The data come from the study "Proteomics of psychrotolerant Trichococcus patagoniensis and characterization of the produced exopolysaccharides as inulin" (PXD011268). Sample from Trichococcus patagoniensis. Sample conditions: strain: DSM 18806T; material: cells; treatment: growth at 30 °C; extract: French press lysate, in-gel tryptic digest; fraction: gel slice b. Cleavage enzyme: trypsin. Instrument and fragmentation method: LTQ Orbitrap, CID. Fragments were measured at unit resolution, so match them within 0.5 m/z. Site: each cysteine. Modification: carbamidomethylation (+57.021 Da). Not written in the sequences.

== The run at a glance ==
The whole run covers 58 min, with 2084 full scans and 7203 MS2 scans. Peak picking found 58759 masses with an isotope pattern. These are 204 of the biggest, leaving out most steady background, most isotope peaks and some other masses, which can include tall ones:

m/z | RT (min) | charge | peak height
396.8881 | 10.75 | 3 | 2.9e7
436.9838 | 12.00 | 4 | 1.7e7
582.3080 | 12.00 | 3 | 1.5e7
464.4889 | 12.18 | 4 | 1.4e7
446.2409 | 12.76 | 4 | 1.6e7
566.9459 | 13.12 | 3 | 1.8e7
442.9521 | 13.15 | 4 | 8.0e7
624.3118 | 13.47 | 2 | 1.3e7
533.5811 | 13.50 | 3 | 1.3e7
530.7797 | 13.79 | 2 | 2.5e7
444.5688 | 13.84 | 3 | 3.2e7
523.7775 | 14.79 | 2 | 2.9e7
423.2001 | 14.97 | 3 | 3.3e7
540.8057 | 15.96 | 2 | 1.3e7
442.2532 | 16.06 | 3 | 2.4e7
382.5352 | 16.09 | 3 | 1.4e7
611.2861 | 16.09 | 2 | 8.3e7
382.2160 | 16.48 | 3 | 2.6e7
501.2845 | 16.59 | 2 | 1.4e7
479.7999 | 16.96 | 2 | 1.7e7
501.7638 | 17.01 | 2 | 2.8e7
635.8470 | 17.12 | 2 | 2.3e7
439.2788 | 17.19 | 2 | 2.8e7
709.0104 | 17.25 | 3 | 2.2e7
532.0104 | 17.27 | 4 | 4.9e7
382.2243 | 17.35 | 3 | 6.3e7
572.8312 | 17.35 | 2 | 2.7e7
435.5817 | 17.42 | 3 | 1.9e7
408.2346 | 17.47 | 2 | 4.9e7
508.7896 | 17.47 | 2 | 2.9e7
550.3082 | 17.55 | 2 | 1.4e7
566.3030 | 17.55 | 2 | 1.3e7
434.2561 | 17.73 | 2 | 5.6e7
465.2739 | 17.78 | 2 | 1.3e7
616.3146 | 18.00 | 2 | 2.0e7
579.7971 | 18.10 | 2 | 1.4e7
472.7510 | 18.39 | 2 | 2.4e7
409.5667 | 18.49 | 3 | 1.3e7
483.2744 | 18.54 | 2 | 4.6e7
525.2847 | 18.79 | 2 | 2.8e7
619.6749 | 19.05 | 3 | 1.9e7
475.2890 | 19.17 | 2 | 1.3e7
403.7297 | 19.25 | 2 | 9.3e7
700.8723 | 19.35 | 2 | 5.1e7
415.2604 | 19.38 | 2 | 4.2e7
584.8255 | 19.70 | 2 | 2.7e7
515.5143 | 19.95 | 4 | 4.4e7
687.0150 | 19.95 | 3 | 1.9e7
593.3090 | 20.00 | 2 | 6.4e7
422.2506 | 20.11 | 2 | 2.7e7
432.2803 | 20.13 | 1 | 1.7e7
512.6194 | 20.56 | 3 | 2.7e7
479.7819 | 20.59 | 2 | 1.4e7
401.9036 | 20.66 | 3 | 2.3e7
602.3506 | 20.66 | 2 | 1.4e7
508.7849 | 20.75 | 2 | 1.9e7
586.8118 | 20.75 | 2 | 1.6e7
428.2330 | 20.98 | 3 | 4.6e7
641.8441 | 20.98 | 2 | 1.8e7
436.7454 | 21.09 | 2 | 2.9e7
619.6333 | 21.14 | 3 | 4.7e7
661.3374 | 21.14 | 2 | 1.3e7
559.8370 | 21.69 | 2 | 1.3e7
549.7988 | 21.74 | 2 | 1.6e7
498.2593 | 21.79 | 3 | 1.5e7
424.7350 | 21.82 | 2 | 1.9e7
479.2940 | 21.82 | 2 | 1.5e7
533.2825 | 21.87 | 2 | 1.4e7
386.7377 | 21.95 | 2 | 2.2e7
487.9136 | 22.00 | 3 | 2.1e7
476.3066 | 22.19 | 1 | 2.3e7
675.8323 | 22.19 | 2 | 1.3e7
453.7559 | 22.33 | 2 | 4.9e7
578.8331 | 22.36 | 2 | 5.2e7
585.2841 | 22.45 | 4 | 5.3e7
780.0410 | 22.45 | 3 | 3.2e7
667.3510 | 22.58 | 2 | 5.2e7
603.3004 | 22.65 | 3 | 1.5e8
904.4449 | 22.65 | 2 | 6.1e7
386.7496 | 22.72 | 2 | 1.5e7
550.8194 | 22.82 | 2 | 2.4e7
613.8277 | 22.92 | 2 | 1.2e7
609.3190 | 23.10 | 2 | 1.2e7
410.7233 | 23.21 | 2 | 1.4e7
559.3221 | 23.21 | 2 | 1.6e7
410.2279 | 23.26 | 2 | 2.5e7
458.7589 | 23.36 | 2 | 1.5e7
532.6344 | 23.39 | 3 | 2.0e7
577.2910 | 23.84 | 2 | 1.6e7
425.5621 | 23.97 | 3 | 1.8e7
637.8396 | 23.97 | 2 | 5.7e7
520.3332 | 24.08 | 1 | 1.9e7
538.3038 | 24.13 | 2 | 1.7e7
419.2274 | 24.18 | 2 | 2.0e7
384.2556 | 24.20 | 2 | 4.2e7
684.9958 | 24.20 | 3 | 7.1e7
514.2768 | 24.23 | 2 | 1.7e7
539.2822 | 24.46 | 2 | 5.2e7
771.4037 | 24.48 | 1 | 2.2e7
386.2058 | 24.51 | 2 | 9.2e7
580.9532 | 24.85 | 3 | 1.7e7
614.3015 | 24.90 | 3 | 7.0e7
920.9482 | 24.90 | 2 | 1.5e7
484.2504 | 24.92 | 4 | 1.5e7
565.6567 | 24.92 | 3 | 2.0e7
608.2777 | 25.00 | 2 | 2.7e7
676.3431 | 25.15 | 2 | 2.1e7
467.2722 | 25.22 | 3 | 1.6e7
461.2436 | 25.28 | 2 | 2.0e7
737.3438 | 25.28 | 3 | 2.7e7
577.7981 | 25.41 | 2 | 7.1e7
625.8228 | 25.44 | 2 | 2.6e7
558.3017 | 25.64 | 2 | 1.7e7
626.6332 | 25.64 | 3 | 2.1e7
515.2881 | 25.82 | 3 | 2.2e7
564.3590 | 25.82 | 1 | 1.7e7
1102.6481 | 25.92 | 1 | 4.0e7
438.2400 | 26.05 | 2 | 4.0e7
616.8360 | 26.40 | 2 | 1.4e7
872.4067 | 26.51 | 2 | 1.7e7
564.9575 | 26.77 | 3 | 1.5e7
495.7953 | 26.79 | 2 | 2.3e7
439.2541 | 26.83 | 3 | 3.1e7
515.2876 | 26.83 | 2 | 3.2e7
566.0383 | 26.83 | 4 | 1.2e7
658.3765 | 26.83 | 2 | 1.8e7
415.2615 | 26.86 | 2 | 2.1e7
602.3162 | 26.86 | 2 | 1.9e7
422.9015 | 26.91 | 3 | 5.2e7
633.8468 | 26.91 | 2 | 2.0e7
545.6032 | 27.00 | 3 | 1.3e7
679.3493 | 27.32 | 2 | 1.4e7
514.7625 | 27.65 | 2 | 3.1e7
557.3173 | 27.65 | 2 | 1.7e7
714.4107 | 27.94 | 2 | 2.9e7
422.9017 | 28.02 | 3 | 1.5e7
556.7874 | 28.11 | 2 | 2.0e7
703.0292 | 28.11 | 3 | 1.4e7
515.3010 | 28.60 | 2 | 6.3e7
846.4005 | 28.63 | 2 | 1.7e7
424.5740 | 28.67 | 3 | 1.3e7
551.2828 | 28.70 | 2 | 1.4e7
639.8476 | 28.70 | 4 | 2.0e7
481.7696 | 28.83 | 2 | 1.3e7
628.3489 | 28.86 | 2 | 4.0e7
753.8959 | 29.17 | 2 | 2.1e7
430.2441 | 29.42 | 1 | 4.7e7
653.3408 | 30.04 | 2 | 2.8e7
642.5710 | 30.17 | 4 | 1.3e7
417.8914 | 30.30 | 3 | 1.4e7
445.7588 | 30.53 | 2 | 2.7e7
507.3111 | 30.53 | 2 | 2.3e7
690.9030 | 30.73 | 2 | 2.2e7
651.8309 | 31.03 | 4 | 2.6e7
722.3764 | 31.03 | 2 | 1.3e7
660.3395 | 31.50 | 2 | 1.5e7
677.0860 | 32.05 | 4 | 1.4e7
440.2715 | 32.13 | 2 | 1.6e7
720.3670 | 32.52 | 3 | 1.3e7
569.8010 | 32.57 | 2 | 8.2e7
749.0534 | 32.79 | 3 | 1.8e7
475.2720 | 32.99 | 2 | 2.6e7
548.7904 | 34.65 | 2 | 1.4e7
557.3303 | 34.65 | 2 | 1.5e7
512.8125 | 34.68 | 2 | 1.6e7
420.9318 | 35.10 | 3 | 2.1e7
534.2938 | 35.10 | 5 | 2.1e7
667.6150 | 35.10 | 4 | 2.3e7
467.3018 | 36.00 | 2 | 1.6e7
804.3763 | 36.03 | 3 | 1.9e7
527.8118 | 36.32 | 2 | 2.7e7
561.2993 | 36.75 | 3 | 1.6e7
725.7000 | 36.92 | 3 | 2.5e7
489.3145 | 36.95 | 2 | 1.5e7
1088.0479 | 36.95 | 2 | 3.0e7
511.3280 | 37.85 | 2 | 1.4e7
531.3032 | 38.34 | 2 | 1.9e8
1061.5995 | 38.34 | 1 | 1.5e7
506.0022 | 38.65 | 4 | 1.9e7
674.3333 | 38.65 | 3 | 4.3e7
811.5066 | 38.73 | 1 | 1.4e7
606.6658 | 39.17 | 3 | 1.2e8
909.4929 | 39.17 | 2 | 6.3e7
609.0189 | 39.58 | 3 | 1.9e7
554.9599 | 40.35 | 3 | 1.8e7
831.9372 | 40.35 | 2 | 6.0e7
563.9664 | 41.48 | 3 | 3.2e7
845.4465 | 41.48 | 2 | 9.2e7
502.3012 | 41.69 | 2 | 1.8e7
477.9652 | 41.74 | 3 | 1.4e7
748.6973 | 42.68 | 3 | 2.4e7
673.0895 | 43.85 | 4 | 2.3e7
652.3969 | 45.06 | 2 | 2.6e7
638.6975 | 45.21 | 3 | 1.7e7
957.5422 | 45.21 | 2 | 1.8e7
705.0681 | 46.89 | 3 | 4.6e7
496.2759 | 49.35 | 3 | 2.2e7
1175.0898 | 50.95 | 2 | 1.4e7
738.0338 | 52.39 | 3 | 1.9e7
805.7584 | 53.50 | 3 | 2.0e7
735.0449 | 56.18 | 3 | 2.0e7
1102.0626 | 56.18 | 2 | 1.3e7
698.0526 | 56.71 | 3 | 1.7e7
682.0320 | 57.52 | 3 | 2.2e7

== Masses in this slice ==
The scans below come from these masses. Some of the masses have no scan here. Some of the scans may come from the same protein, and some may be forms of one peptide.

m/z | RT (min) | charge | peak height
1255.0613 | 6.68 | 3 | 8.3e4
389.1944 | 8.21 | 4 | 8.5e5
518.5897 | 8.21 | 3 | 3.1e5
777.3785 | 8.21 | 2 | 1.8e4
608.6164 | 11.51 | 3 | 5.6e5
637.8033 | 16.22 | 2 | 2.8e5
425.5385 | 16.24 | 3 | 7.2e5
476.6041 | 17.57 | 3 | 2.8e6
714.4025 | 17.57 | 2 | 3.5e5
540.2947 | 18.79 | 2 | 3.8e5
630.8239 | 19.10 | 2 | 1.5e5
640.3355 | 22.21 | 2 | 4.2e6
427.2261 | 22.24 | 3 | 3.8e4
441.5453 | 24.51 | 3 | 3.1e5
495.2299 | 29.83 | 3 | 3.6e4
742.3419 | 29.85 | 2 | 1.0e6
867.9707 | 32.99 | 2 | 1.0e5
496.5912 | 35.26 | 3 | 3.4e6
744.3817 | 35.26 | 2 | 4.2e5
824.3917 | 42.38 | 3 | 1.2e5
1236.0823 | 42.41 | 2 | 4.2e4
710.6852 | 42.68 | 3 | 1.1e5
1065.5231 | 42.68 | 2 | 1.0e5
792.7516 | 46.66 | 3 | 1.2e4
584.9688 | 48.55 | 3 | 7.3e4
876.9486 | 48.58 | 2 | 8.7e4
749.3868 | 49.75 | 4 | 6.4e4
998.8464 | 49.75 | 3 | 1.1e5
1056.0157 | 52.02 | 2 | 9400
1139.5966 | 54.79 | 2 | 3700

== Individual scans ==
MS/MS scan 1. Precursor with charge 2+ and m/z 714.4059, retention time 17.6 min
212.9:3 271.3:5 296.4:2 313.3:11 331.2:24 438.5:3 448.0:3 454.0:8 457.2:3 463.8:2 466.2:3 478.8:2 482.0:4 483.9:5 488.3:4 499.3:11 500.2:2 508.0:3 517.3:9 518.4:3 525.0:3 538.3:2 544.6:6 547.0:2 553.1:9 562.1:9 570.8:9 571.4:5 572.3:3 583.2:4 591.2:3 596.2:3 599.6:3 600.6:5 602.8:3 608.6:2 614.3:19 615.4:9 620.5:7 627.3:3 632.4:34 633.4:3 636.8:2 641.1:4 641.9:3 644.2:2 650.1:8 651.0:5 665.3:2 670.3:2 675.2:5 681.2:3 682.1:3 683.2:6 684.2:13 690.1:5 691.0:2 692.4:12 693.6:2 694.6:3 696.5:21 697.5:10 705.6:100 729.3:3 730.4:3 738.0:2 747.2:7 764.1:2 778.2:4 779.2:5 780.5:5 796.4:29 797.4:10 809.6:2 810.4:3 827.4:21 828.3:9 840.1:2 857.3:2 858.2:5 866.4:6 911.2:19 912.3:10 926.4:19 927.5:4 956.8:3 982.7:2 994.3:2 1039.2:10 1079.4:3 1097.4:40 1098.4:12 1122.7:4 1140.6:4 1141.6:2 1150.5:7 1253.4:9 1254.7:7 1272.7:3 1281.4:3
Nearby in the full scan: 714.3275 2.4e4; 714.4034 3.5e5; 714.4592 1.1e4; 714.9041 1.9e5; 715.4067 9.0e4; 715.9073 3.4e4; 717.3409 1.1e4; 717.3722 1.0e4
Candidate: VLQIVKDDADRR (99%)
What each peak is:
b2 212.9
y2 331.2
b4 454.0
y4 517.3
y4 M+1 518.4
b5 553.1
y5 632.4
y5 M+1 633.4
b6 681.2
precursor-H2O 2+ 705.6
y6 747.2
b7-H2O 778.2
b7 796.4
b7 M+1 797.4
y7-H2O 857.3
y7-NH3 858.2
b8 911.2
b8 M+1 912.3
b10-H2O 1079.4
b10 1097.4
b10 M+1 1098.4
b11 1253.4

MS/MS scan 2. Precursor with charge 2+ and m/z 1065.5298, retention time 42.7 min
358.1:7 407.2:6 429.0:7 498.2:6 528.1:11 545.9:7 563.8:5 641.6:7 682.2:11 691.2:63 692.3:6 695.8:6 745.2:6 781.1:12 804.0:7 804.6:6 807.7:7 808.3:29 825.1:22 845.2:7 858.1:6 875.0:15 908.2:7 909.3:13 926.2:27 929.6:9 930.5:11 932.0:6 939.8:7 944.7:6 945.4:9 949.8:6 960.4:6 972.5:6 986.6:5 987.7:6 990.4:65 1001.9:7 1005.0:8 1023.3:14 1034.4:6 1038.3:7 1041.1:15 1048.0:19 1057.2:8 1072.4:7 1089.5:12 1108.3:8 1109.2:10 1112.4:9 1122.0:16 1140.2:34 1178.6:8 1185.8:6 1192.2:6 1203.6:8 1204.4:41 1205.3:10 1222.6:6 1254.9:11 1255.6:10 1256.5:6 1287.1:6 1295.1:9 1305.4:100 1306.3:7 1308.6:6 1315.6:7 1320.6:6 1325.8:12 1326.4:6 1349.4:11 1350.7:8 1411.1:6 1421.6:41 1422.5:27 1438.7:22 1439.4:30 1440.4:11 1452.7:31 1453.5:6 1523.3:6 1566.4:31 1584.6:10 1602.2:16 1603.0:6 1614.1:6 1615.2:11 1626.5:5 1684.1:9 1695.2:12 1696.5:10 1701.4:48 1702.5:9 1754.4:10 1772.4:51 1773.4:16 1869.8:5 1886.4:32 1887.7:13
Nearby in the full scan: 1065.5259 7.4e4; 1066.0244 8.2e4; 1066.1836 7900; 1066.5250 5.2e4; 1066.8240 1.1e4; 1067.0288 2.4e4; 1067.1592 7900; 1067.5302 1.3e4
Candidate: ASLYENFTDVDAIYVANPK (99%)
What each peak is:
y3 358.1
y4 429.0
y5 528.1
b5-H2O 545.9
y6 691.2
y6 M+1 692.3
b7-NH3 808.3
b7 825.1
y8-NH3 858.1
y8 875.0
b8-H2O 908.2
b8-NH3 909.3
b8 926.2
y16 2+ 929.6
y9 990.4
b9-H2O 1023.3
b9 1041.1
y10-NH3 1072.4
y10 1089.5
b10 1140.2
y11 1204.4
y11 M+1 1205.3
y12 1305.4
y12 M+1 1306.3
b12 1326.4
b13 1439.4
b13 M+1 1440.4
y13 1452.7
y13 M+1 1453.5
y14 1566.4
b14-H2O 1584.6
b15 1701.4
b15 M+1 1702.5
b16 1772.4
b16 M+1 1773.4
b17 1886.4

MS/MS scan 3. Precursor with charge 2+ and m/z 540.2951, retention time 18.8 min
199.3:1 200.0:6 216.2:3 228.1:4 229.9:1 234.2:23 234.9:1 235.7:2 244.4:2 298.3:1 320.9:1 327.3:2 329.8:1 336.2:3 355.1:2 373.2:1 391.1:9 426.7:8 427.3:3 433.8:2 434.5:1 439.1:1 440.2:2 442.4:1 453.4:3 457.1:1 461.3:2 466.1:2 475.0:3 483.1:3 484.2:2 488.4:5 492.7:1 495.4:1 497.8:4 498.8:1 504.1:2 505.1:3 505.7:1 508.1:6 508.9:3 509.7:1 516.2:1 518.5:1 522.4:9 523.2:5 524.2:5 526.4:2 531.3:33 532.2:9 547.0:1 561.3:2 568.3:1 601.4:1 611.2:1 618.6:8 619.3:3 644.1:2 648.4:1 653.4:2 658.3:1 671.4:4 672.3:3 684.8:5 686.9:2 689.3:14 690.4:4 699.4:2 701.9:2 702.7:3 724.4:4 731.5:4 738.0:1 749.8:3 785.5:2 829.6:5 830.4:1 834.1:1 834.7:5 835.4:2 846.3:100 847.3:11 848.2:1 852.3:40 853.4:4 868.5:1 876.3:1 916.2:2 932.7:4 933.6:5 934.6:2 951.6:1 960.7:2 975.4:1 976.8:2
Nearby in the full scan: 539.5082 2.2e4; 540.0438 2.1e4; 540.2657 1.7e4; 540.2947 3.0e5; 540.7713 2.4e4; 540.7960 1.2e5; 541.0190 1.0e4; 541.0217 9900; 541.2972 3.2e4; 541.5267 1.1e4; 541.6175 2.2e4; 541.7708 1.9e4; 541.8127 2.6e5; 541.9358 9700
Candidate: NLYALRDSK (99%)
What each peak is:
a2 200.0
b2 228.1
y2 234.2
b3 391.1
y4 505.1
precursor-H2O 2+ 531.3
y6-H2O 671.4
y6 689.3
y6 M+1 690.4
b6 731.5
y7-NH3 835.4
b7 846.3
b7 M+1 847.3
y7 852.3
y7 M+1 853.4

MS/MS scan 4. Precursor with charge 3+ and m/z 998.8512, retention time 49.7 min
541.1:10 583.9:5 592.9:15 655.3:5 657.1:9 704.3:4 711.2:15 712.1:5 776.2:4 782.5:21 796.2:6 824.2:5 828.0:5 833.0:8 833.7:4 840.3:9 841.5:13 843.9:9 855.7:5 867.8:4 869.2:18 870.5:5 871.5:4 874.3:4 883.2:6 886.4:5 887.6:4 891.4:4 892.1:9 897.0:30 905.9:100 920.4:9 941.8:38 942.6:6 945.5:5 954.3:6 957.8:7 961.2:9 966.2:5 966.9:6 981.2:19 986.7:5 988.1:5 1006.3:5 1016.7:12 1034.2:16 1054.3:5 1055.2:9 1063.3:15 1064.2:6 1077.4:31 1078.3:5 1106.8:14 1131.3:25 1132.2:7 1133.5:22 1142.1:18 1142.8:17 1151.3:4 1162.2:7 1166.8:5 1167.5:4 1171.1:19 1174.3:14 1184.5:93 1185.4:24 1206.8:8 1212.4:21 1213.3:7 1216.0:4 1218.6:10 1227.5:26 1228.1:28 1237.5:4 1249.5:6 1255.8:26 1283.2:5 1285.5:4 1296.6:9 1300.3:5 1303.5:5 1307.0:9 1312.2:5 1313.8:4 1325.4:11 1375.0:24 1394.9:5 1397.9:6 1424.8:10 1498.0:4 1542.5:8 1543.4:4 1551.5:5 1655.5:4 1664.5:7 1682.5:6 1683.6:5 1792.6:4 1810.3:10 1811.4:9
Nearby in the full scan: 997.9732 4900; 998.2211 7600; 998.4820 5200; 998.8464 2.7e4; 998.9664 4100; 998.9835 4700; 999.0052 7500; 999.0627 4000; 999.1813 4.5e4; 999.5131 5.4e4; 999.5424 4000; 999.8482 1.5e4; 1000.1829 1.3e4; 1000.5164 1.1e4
Candidate: ELSYSGFSVFHDEALQPAFSAGIPVVVK (99%)
What each peak is:
y5 541.1
y12 2+ 592.9
y7 711.2
y7 M+1 712.1
y8 782.5
y9 869.2
b16 2+ 905.9
b17 2+ 954.3
b18-NH3 2+ or b18-H2O 2+ 981.2
b19 2+ 1063.3
b20 2+ 1106.8
b21-H2O 2+ 1133.5
b21 2+ 1142.8
b22 2+ 1171.1
y12 1184.5
y12 M+1 1185.4
b23-H2O 2+ 1218.6
b23 2+ 1227.5
b25 2+ 1325.4
b26 2+ 1375.0
b27 2+ 1424.8
b14-H2O 1551.5
b15 1682.5
b15 M+1 1683.6

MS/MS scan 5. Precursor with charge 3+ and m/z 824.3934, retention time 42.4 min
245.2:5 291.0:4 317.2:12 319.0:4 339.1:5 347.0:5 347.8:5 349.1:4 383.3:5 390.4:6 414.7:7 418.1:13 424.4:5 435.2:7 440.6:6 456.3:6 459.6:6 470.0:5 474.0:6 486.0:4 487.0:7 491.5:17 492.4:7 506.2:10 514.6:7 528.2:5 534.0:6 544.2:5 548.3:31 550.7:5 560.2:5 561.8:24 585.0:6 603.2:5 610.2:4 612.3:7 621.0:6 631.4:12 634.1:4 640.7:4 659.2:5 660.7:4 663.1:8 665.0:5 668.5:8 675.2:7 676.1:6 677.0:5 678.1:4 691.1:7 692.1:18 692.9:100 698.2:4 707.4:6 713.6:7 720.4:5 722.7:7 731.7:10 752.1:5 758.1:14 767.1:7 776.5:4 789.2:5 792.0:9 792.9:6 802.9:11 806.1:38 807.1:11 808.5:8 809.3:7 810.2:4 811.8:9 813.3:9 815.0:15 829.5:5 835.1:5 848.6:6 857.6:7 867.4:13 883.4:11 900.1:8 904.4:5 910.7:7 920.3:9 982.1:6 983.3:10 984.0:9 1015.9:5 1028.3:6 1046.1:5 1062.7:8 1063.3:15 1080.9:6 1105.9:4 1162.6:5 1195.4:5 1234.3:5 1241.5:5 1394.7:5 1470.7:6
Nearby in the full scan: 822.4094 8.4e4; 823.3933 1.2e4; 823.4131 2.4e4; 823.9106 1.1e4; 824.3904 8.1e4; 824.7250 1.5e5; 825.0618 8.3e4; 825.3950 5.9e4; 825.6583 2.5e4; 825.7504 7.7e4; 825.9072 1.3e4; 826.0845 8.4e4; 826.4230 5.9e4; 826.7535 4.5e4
Candidate: ALGDNMGVAAYPTIDFGSGEVQMK (90%)
What each peak is:
y8 2+ 418.1
y9 2+ 491.5
b6-NH3 585.0
b13 2+ 631.4
y5 634.1
y6 691.1
b8 758.1
y15-NH3 2+ or y15-H2O 2+ 813.3
y8 835.1
b10 900.1
b11 1063.3

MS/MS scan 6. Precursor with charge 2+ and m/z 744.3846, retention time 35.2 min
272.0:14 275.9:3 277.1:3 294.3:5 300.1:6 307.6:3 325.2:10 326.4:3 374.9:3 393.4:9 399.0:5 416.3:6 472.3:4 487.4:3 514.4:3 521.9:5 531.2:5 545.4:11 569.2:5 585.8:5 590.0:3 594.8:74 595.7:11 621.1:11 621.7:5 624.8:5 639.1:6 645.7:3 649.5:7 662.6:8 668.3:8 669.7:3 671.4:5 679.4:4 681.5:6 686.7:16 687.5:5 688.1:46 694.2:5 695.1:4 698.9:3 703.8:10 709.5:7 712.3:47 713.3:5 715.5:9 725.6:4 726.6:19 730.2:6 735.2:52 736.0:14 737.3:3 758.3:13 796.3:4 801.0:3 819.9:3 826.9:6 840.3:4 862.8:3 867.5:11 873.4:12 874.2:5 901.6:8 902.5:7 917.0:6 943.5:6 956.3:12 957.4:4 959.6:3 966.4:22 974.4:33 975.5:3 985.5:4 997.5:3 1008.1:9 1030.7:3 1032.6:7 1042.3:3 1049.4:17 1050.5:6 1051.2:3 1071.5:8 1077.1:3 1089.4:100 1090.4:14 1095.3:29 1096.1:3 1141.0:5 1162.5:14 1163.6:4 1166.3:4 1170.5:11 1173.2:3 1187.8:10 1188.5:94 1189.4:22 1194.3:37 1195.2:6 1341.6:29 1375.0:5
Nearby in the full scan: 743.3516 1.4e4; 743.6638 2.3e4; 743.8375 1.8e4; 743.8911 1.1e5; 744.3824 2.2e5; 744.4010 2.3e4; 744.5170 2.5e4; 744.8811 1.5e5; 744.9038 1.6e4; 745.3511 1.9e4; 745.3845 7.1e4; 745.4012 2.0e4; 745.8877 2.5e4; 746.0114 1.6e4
Candidate: LWVDTDHVEVFK (99%)
What each peak is:
a2 272.0
b2 300.1
b3 399.0
y9 2+ 545.4
y10 2+ 594.8
y11 2+ 688.1
b6-H2O 712.3
b6-H2O M+1 713.3
b6 730.2
precursor-H2O 2+ 735.2
y6 758.3
y7 873.4
y7 M+1 874.2
y8-H2O 956.3
b8 966.4
y8 974.4
y8 M+1 975.5
y9-H2O 1071.5
y9 1089.4
y9 M+1 1090.4
b9 1095.3
b9 M+1 1096.1
y10-H2O 1170.5
y10 1188.5
y10 M+1 1189.4
b11 1341.6

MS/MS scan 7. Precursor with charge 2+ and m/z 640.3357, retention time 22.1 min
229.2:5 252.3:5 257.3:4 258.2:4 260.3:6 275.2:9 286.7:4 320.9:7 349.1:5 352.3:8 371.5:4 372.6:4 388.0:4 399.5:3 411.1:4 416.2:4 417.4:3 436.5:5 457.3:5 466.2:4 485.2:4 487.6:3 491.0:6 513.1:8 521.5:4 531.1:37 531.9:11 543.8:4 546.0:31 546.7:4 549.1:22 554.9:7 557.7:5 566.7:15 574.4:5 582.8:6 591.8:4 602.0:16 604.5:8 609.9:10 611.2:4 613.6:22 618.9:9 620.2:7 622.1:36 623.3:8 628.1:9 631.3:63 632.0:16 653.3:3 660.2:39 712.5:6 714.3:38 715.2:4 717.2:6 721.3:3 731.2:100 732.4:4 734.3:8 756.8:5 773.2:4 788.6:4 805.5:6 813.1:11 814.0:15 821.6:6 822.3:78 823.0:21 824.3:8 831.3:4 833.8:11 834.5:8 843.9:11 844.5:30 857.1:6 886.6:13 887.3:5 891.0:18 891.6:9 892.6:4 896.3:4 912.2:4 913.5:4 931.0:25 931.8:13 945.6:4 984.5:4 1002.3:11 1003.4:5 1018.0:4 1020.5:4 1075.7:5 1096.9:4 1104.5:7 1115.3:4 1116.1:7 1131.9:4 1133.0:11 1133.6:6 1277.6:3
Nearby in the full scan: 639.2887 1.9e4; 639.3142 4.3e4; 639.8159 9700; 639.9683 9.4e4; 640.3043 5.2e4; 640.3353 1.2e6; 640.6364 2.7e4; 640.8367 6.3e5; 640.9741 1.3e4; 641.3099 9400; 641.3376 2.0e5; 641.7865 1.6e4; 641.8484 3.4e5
Candidate: FGGSSLANGTQLK (99%)
What each peak is:
y2 260.3
b4 349.1
b6-H2O 531.1
b6-H2O M+1 531.9
y5 546.0
b6 549.1
y12 2+ 566.7
precursor-H2O 2+ 631.3
y6 660.2
y7-NH3 714.3
y7-NH3 M+1 715.2
b8-NH3 717.2
y7 731.2
y7 M+1 732.4
b8 734.3
b9-H2O 773.2
y8 844.5
y9-H2O 913.5
b11-H2O 1002.3
b11 1020.5

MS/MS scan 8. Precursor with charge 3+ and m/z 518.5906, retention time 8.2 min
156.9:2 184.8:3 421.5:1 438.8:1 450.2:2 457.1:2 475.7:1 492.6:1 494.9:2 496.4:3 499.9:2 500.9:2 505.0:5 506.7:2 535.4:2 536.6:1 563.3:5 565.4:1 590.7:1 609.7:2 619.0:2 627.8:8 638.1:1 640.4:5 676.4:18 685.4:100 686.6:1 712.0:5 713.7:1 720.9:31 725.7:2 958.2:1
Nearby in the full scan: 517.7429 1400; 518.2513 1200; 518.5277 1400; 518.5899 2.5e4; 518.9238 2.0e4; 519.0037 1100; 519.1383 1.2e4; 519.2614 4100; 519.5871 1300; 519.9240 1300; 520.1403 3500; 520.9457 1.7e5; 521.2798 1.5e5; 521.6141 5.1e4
Candidate: LADEVQNKEDHQK (99%)
What each peak is:
a2 156.9
y10 2+ 627.8
b11 2+ 640.4
y11-H2O 2+ 676.4
y11 2+ 685.4
y12-H2O 2+ 712.0
y12 2+ 720.9

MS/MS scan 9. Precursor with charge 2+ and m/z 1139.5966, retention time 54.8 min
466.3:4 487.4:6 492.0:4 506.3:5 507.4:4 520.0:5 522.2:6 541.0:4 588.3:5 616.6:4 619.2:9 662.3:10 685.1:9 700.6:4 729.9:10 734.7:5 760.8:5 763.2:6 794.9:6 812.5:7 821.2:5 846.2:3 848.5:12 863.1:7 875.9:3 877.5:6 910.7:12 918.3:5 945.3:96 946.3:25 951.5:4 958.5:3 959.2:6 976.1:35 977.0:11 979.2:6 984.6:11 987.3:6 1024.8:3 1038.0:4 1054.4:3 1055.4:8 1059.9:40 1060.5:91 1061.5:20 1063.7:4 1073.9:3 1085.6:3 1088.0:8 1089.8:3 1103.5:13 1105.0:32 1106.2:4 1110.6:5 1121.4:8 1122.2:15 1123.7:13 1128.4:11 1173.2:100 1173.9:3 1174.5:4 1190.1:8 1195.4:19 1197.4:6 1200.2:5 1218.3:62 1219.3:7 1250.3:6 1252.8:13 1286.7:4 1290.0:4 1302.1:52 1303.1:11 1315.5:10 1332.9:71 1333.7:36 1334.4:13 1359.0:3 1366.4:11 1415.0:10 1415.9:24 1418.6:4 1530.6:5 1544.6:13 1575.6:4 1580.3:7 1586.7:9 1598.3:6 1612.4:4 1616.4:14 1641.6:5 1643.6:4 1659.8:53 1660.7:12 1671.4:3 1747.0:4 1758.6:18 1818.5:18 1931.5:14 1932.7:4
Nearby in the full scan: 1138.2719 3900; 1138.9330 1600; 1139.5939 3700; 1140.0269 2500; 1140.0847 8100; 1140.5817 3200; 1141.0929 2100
Candidate: YQDIVDELEIDPSVMAIISK (90%)
What each peak is:
a4 492.0
b4 520.0
b5 619.2
y6 662.3
b7-NH3 846.2
b7 863.1
y9 945.3
y9 M+1 946.3
b8-NH3 959.2
b8 976.1
b8 M+1 977.0
y10 1060.5
y10 M+1 1061.5
b9-NH3 1088.0
b10-H2O 1200.2
b10 1218.3
b10 M+1 1219.3
b11-H2O 1315.5
y14 1544.6
b14 1616.4
y15-H2O 1641.6
y15 1659.8
y15 M+1 1660.7
y16 1758.6
b16 1818.5
b17 1931.5
b17 M+1 1932.7

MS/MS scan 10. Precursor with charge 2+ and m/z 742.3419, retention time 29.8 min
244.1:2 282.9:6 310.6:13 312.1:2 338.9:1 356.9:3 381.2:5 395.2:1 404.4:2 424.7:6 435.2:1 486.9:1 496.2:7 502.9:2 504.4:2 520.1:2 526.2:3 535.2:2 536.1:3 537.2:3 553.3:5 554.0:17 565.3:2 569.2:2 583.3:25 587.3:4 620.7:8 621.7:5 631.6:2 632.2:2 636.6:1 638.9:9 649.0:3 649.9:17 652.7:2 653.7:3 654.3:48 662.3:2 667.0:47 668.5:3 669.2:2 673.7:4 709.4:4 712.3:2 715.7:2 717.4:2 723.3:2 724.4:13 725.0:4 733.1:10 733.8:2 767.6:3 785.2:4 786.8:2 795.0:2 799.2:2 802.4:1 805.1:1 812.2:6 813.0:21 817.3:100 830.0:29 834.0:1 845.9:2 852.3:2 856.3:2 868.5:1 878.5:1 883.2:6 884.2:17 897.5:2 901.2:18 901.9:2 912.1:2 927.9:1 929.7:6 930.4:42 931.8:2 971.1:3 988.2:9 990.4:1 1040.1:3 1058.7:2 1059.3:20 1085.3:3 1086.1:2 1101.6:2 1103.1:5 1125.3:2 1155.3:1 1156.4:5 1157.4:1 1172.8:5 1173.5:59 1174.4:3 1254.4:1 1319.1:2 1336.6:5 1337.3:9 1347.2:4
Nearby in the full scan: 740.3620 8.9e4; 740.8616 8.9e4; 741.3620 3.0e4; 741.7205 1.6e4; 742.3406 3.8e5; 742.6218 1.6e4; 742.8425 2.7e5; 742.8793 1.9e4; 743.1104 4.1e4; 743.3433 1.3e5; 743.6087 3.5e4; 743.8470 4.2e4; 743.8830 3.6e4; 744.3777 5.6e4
Candidate: FYNELYASDAYK (99%)
What each peak is:
a2 282.9
y3 381.2
y4 496.2
a4 526.2
b4-H2O 536.1
b4-NH3 537.2
b4 554.0
y5 583.3
y10 2+ 587.3
a5 638.9
b5-H2O 649.0
b5-NH3 649.9
y6 654.3
b5 667.0
precursor-H2O 2+ 733.1
b6-H2O 812.2
b6-NH3 813.0
y7 817.3
b6 830.0
b7-H2O 883.2
b7-NH3 884.2
b7 901.2
y8 930.4
b8-NH3 971.1
b8 988.2
y9 1059.3
b9-H2O 1085.3
b9 1103.1
y10 1173.5
b11 1337.3

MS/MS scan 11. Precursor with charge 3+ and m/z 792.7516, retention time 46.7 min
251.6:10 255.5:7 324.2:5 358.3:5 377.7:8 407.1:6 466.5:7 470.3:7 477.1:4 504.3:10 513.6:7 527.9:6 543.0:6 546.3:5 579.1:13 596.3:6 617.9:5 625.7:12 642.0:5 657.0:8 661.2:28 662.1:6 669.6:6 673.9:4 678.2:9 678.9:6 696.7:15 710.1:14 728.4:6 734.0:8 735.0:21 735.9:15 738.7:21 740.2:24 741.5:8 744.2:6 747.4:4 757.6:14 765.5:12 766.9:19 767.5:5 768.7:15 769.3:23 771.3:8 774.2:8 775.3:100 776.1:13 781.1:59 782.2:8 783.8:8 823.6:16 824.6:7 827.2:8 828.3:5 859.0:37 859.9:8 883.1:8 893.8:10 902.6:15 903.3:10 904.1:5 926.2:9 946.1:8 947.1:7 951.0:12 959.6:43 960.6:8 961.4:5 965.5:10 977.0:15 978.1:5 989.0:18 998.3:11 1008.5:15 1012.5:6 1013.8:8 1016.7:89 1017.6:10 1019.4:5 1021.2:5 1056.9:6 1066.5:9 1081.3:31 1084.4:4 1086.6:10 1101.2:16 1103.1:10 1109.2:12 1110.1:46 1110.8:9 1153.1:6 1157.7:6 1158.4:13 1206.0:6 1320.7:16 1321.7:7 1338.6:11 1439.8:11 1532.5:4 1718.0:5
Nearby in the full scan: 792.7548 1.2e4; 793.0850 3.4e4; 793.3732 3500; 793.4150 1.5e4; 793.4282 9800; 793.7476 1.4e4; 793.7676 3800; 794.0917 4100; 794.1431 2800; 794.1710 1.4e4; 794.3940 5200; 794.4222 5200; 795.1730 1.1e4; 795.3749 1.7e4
Candidate: ASGENNSAILVAAFFNKEGIPAR (99%)
What each peak is:
y11 2+ 625.7
y12 2+ 661.2
y19 3+ 678.2
y21 3+ 740.2
y14 2+ 766.9
y22 3+ 769.3
y15 2+ 823.6
y16 2+ 859.0
y17 2+ 902.6
y18 2+ 959.6
y19 2+ 1016.7
b21 2+ 1066.5
y20 2+ 1081.3
y21 2+ 1110.1
y22 2+ 1153.1
y12 1320.7
y12 M+1 1321.7

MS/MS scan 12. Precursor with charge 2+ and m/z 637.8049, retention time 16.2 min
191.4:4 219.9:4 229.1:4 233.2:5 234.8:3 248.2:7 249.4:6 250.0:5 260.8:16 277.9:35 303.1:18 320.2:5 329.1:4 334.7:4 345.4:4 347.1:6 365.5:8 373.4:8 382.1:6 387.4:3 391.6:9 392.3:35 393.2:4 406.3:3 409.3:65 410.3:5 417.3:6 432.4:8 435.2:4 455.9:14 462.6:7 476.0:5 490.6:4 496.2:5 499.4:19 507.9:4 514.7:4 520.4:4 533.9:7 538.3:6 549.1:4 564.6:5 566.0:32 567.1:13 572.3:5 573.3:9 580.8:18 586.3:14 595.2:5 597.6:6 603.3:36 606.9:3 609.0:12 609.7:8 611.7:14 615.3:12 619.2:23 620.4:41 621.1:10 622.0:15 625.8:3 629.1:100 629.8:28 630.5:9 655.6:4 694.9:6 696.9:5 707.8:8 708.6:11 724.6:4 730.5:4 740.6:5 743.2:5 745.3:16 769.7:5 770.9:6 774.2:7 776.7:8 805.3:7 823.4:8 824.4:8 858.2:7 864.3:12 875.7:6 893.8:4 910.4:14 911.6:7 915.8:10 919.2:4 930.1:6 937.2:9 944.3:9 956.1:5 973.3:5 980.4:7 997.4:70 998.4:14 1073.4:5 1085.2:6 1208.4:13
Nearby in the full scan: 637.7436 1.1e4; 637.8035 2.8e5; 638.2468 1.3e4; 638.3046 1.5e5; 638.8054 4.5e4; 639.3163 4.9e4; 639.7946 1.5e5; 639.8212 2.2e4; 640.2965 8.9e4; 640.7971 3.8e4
Candidate: NYSSDYIEKR (99%)
What each peak is:
a2 250.0
b2 277.9
y2 303.1
b3-H2O 347.1
y7 2+ 455.9
y8 2+ 499.4
b5-H2O 549.1
y9 2+ 580.8
precursor-H2O 2+ 629.1
y6-H2O 805.3
y6 823.4
y7 910.4
y7 M+1 911.6
a8 944.3
y8-NH3 980.4
y8 997.4
y8 M+1 998.4

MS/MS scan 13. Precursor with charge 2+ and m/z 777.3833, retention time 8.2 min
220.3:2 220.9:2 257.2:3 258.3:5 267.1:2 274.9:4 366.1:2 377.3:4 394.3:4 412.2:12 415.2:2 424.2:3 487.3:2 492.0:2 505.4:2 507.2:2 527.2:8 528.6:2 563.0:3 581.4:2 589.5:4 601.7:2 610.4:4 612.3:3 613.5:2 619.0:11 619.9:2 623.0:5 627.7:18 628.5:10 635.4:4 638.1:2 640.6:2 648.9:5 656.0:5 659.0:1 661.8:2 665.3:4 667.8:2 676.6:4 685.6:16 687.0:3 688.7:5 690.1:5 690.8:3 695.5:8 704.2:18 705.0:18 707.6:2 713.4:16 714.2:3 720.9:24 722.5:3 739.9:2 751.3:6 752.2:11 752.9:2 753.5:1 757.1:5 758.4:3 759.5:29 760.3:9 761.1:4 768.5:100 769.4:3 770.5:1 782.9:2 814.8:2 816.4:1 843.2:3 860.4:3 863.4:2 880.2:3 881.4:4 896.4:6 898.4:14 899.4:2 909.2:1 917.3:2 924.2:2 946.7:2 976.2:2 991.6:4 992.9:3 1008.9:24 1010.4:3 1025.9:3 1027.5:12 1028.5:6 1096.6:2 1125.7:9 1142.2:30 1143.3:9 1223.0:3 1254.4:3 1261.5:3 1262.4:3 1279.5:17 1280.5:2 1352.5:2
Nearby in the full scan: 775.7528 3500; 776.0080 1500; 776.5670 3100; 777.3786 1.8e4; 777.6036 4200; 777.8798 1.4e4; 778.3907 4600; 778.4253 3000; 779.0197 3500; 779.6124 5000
Same neutral mass as scan 8, at another charge and at about the same time. The peaks in common include that scan's y10 2+, y11 2+ and y12 2+.
Candidate: LADEVQNKEDHQK (99%)
What each peak is:
y2-H2O 257.2
y3 412.2
y4 527.2
y10-H2O 2+ 619.0
y10 2+ 627.7
y11 2+ 685.6
b12 2+ 704.2
y12 2+ 720.9
b7-H2O 752.2
precursor-H2O 2+ 768.5
y7 or b8 898.4
b9-NH3 1010.4
b9 1027.5
b9 M+1 1028.5
b11-H2O 1261.5
b11-NH3 1262.4
b11 1279.5
b11 M+1 1280.5
y11-NH3 1352.5

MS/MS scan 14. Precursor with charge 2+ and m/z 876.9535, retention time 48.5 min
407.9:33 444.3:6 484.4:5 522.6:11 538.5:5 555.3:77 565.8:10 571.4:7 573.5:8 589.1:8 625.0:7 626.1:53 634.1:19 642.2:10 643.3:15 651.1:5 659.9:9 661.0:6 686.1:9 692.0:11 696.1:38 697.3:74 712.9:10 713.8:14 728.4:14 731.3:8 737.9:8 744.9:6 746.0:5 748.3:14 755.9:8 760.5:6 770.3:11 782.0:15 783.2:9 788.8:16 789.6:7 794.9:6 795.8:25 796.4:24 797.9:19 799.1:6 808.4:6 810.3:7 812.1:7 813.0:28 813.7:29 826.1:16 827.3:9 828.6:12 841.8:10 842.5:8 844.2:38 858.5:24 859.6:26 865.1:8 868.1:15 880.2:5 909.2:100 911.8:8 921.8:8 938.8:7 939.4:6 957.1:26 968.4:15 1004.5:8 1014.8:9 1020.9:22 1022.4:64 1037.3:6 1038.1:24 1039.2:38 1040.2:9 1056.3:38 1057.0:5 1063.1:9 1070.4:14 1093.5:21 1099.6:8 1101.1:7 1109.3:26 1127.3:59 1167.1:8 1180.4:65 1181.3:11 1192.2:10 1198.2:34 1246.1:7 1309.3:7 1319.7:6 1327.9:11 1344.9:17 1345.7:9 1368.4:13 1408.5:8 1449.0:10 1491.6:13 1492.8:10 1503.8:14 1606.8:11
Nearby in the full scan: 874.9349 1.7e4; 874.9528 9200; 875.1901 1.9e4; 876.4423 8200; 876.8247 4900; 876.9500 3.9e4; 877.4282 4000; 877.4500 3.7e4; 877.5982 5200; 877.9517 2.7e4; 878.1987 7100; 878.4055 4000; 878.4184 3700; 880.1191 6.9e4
Candidate: ASGENNSAILVAAFFNK (99%)
What each peak is:
y3 407.9
y4 555.3
y5 626.1
b7-H2O 642.2
b7 659.9
y6 697.3
b8 731.3
y7 796.4
y15 2+ 797.9
b9-H2O 826.1
b9-H2O M+1 827.3
b9 844.2
y8 909.2
b10 957.1
y9-H2O 1004.5
y9 1022.4
b11-NH3 1039.2
b11-NH3 M+1 1040.2
b11 1056.3
y10 1093.5
b12-H2O 1109.3
b12 1127.3
y11 1180.4
y11 M+1 1181.3
b13 1198.2
y13 1408.5

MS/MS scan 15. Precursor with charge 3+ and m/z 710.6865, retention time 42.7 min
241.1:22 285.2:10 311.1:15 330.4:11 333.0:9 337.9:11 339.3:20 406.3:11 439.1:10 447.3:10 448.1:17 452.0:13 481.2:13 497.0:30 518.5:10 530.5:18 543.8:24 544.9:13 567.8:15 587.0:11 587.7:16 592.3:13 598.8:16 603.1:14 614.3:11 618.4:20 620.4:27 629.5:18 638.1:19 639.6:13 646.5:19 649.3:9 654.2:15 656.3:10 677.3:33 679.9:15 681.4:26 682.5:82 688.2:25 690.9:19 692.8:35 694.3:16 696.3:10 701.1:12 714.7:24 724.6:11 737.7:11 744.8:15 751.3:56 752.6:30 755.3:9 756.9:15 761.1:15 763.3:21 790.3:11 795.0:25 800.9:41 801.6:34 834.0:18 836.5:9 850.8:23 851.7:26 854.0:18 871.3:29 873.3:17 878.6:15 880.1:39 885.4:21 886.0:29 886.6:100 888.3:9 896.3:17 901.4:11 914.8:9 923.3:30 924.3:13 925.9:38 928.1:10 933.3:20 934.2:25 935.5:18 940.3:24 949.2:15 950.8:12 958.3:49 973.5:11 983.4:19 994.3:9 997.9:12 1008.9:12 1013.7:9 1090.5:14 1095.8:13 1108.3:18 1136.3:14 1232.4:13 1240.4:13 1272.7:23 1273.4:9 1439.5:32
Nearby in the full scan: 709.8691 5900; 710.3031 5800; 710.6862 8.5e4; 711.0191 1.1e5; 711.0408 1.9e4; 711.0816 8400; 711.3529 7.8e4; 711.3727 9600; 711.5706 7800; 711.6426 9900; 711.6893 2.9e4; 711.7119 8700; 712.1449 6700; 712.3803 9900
Candidate: ASLYENFTDVDAIYVANPK (60%); alternatively something unlisted (40%)
What each peak is:
y11 2+ 603.1
b15 2+ 851.7
b16 2+ 886.6
b13 1439.5

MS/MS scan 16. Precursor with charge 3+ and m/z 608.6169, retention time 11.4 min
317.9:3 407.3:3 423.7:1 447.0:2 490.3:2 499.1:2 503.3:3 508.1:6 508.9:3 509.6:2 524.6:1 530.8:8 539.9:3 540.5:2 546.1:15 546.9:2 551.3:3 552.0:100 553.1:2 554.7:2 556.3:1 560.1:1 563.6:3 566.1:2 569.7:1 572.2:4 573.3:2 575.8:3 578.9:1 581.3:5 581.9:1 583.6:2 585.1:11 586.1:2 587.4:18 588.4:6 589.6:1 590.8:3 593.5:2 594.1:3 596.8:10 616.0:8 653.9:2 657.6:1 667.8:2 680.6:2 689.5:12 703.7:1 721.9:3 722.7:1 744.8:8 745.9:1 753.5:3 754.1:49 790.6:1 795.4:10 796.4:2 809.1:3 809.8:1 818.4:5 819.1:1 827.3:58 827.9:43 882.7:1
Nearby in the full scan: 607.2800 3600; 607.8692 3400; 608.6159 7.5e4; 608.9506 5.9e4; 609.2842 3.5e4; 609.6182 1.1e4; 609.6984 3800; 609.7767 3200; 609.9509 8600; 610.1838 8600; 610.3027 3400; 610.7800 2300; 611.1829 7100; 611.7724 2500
Candidate: AVM(+31.99)EMSQTTHSVVM(+15.99)PK (80%); alternatively AVMEM(+31.99)SQTTHSVVM(+15.99)PK (10%)
Same sequence; the site is what is uncertain.
What each peak is for the first candidate:
y14-H2O 3+ 546.1
y14 3+ 552.0
y15 3+ 585.1
b5 594.1
y11 2+ 616.0
y7-H2O 795.4
y7-H2O M+1 796.4
y14 2+ 827.3

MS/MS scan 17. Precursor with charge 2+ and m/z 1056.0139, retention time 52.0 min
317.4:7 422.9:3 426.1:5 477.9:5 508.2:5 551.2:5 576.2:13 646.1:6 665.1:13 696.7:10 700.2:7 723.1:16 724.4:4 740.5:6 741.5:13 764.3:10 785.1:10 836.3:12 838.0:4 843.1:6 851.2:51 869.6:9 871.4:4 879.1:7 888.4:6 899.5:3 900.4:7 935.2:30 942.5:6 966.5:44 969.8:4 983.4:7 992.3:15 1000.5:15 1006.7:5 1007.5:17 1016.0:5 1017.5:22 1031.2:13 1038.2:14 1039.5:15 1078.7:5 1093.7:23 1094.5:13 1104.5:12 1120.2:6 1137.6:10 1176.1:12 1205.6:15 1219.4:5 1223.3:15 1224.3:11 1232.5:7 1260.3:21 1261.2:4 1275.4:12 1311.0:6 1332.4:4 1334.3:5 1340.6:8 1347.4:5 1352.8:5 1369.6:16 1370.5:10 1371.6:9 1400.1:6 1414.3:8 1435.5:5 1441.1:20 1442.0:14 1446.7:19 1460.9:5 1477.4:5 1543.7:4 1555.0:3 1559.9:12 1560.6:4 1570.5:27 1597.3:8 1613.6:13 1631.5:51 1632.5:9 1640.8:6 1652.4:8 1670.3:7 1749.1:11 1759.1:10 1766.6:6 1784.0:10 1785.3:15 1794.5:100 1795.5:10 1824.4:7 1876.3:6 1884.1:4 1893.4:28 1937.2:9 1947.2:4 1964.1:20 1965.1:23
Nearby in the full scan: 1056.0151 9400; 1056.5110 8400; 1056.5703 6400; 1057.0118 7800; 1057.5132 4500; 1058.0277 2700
Candidate: NLVDVEAFEQDWNAYVAK (99%)
What each peak is:
y5 551.2
y6 665.1
b7-H2O 723.1
y7 851.2
b8 888.4
y16 2+ 942.5
y8 966.5
b9 1017.5
y10 1223.3
y10 M+1 1224.3
a11 1232.5
b11 1260.3
b11 M+1 1261.2
b12 1446.7
y13 1570.5
b14-H2O 1613.6
b14 1631.5
b14 M+1 1632.5
y14-NH3 1652.4
b15 1794.5
b15 M+1 1795.5

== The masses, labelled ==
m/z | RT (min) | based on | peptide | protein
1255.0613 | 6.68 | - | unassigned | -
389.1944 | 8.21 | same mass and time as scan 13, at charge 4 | LADEVQNKEDHQK | Aspartokinase (A0A2T5IN30)
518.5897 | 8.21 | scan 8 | LADEVQNKEDHQK | Aspartokinase (A0A2T5IN30)
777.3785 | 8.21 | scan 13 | LADEVQNKEDHQK | Aspartokinase (A0A2T5IN30)
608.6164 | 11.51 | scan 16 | AVM(+31.99)EMSQTTHSVVM(+15.99)PK (site uncertain) | Carbohydrate ABC transporter substrate-binding protein (CUT1 family) (A0A2T5INT0)
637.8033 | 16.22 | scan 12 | NYSSDYIEKR | Carbohydrate ABC transporter substrate-binding protein (CUT1 family) (A0A2T5IJY1)
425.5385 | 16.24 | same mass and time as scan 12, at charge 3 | NYSSDYIEKR | Carbohydrate ABC transporter substrate-binding protein (CUT1 family) (A0A2T5IJY1)
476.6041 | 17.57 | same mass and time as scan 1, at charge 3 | VLQIVKDDADRR | Aspartokinase (A0A2T5IN30)
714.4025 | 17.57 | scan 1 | VLQIVKDDADRR | Aspartokinase (A0A2T5IN30)
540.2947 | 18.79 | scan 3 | NLYALRDSK | Aspartokinase (A0A2T5IN30)
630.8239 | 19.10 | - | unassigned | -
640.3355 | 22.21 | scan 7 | FGGSSLANGTQLK | Aspartokinase (A0A2T5IN30)
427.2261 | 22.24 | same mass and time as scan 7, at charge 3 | FGGSSLANGTQLK | Aspartokinase (A0A2T5IN30)
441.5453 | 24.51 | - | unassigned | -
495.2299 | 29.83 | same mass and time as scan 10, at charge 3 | FYNELYASDAYK | Aspartokinase (A0A2T5IN30)
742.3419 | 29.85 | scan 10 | FYNELYASDAYK | Aspartokinase (A0A2T5IN30)
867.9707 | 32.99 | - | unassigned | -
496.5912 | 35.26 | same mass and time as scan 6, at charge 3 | LWVDTDHVEVFK | Carbohydrate ABC transporter substrate-binding protein (CUT1 family) (A0A2T5INT0)
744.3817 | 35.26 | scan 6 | LWVDTDHVEVFK | Carbohydrate ABC transporter substrate-binding protein (CUT1 family) (A0A2T5INT0)
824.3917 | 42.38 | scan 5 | ALGDNMGVAAYPTIDFGSGEVQMK | Carbohydrate ABC transporter substrate-binding protein (CUT1 family) (A0A2T5INT0)
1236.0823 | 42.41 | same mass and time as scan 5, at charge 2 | ALGDNMGVAAYPTIDFGSGEVQMK | Carbohydrate ABC transporter substrate-binding protein (CUT1 family) (A0A2T5INT0)
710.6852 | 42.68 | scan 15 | ASLYENFTDVDAIYVANPK (uncertain) | Aspartokinase (A0A2T5IN30), if the peptide is right
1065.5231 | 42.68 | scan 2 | ASLYENFTDVDAIYVANPK | Aspartokinase (A0A2T5IN30)
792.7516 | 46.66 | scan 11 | ASGENNSAILVAAFFNKEGIPAR | Aspartokinase (A0A2T5IN30)
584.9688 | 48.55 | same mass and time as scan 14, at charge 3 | ASGENNSAILVAAFFNK | Aspartokinase (A0A2T5IN30)
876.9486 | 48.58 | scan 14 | ASGENNSAILVAAFFNK | Aspartokinase (A0A2T5IN30)
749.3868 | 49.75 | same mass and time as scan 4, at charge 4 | ELSYSGFSVFHDEALQPAFSAGIPVVVK | Aspartokinase (A0A2T5IN30)
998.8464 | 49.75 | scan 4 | ELSYSGFSVFHDEALQPAFSAGIPVVVK | Aspartokinase (A0A2T5IN30)
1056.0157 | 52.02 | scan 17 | NLVDVEAFEQDWNAYVAK | Carbohydrate ABC transporter substrate-binding protein (CUT1 family) (A0A2T5IJY1)
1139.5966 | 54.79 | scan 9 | YQDIVDELEIDPSVMAIISK | Aspartokinase (A0A2T5IN30)

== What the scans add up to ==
- Scans 1, 2, 3, 4, 7, 8, 9, 10, 11, 13 and 14: 10 peptides of Aspartokinase (C8U37_105124, A0A2T5IN30). These scans cover residues 6-18, 20-31, 55-67, 76-95, 105-139, 166-174, 212-230 and 248-275 of its 453 residues. Scan 15 may belong here too.
- Scans 5, 6 and 16: 3 peptides of Carbohydrate ABC transporter substrate-binding protein (CUT1 family) (C8U37_104100, A0A2T5INT0). These scans cover residues 52-63, 273-296 and 359-374 of its 424 residues.
- Scans 12 and 17: 2 peptides of Carbohydrate ABC transporter substrate-binding protein (CUT1 family) (C8U37_11028, A0A2T5IJY1). These scans cover residues 83-92 and 284-301 of its 537 residues.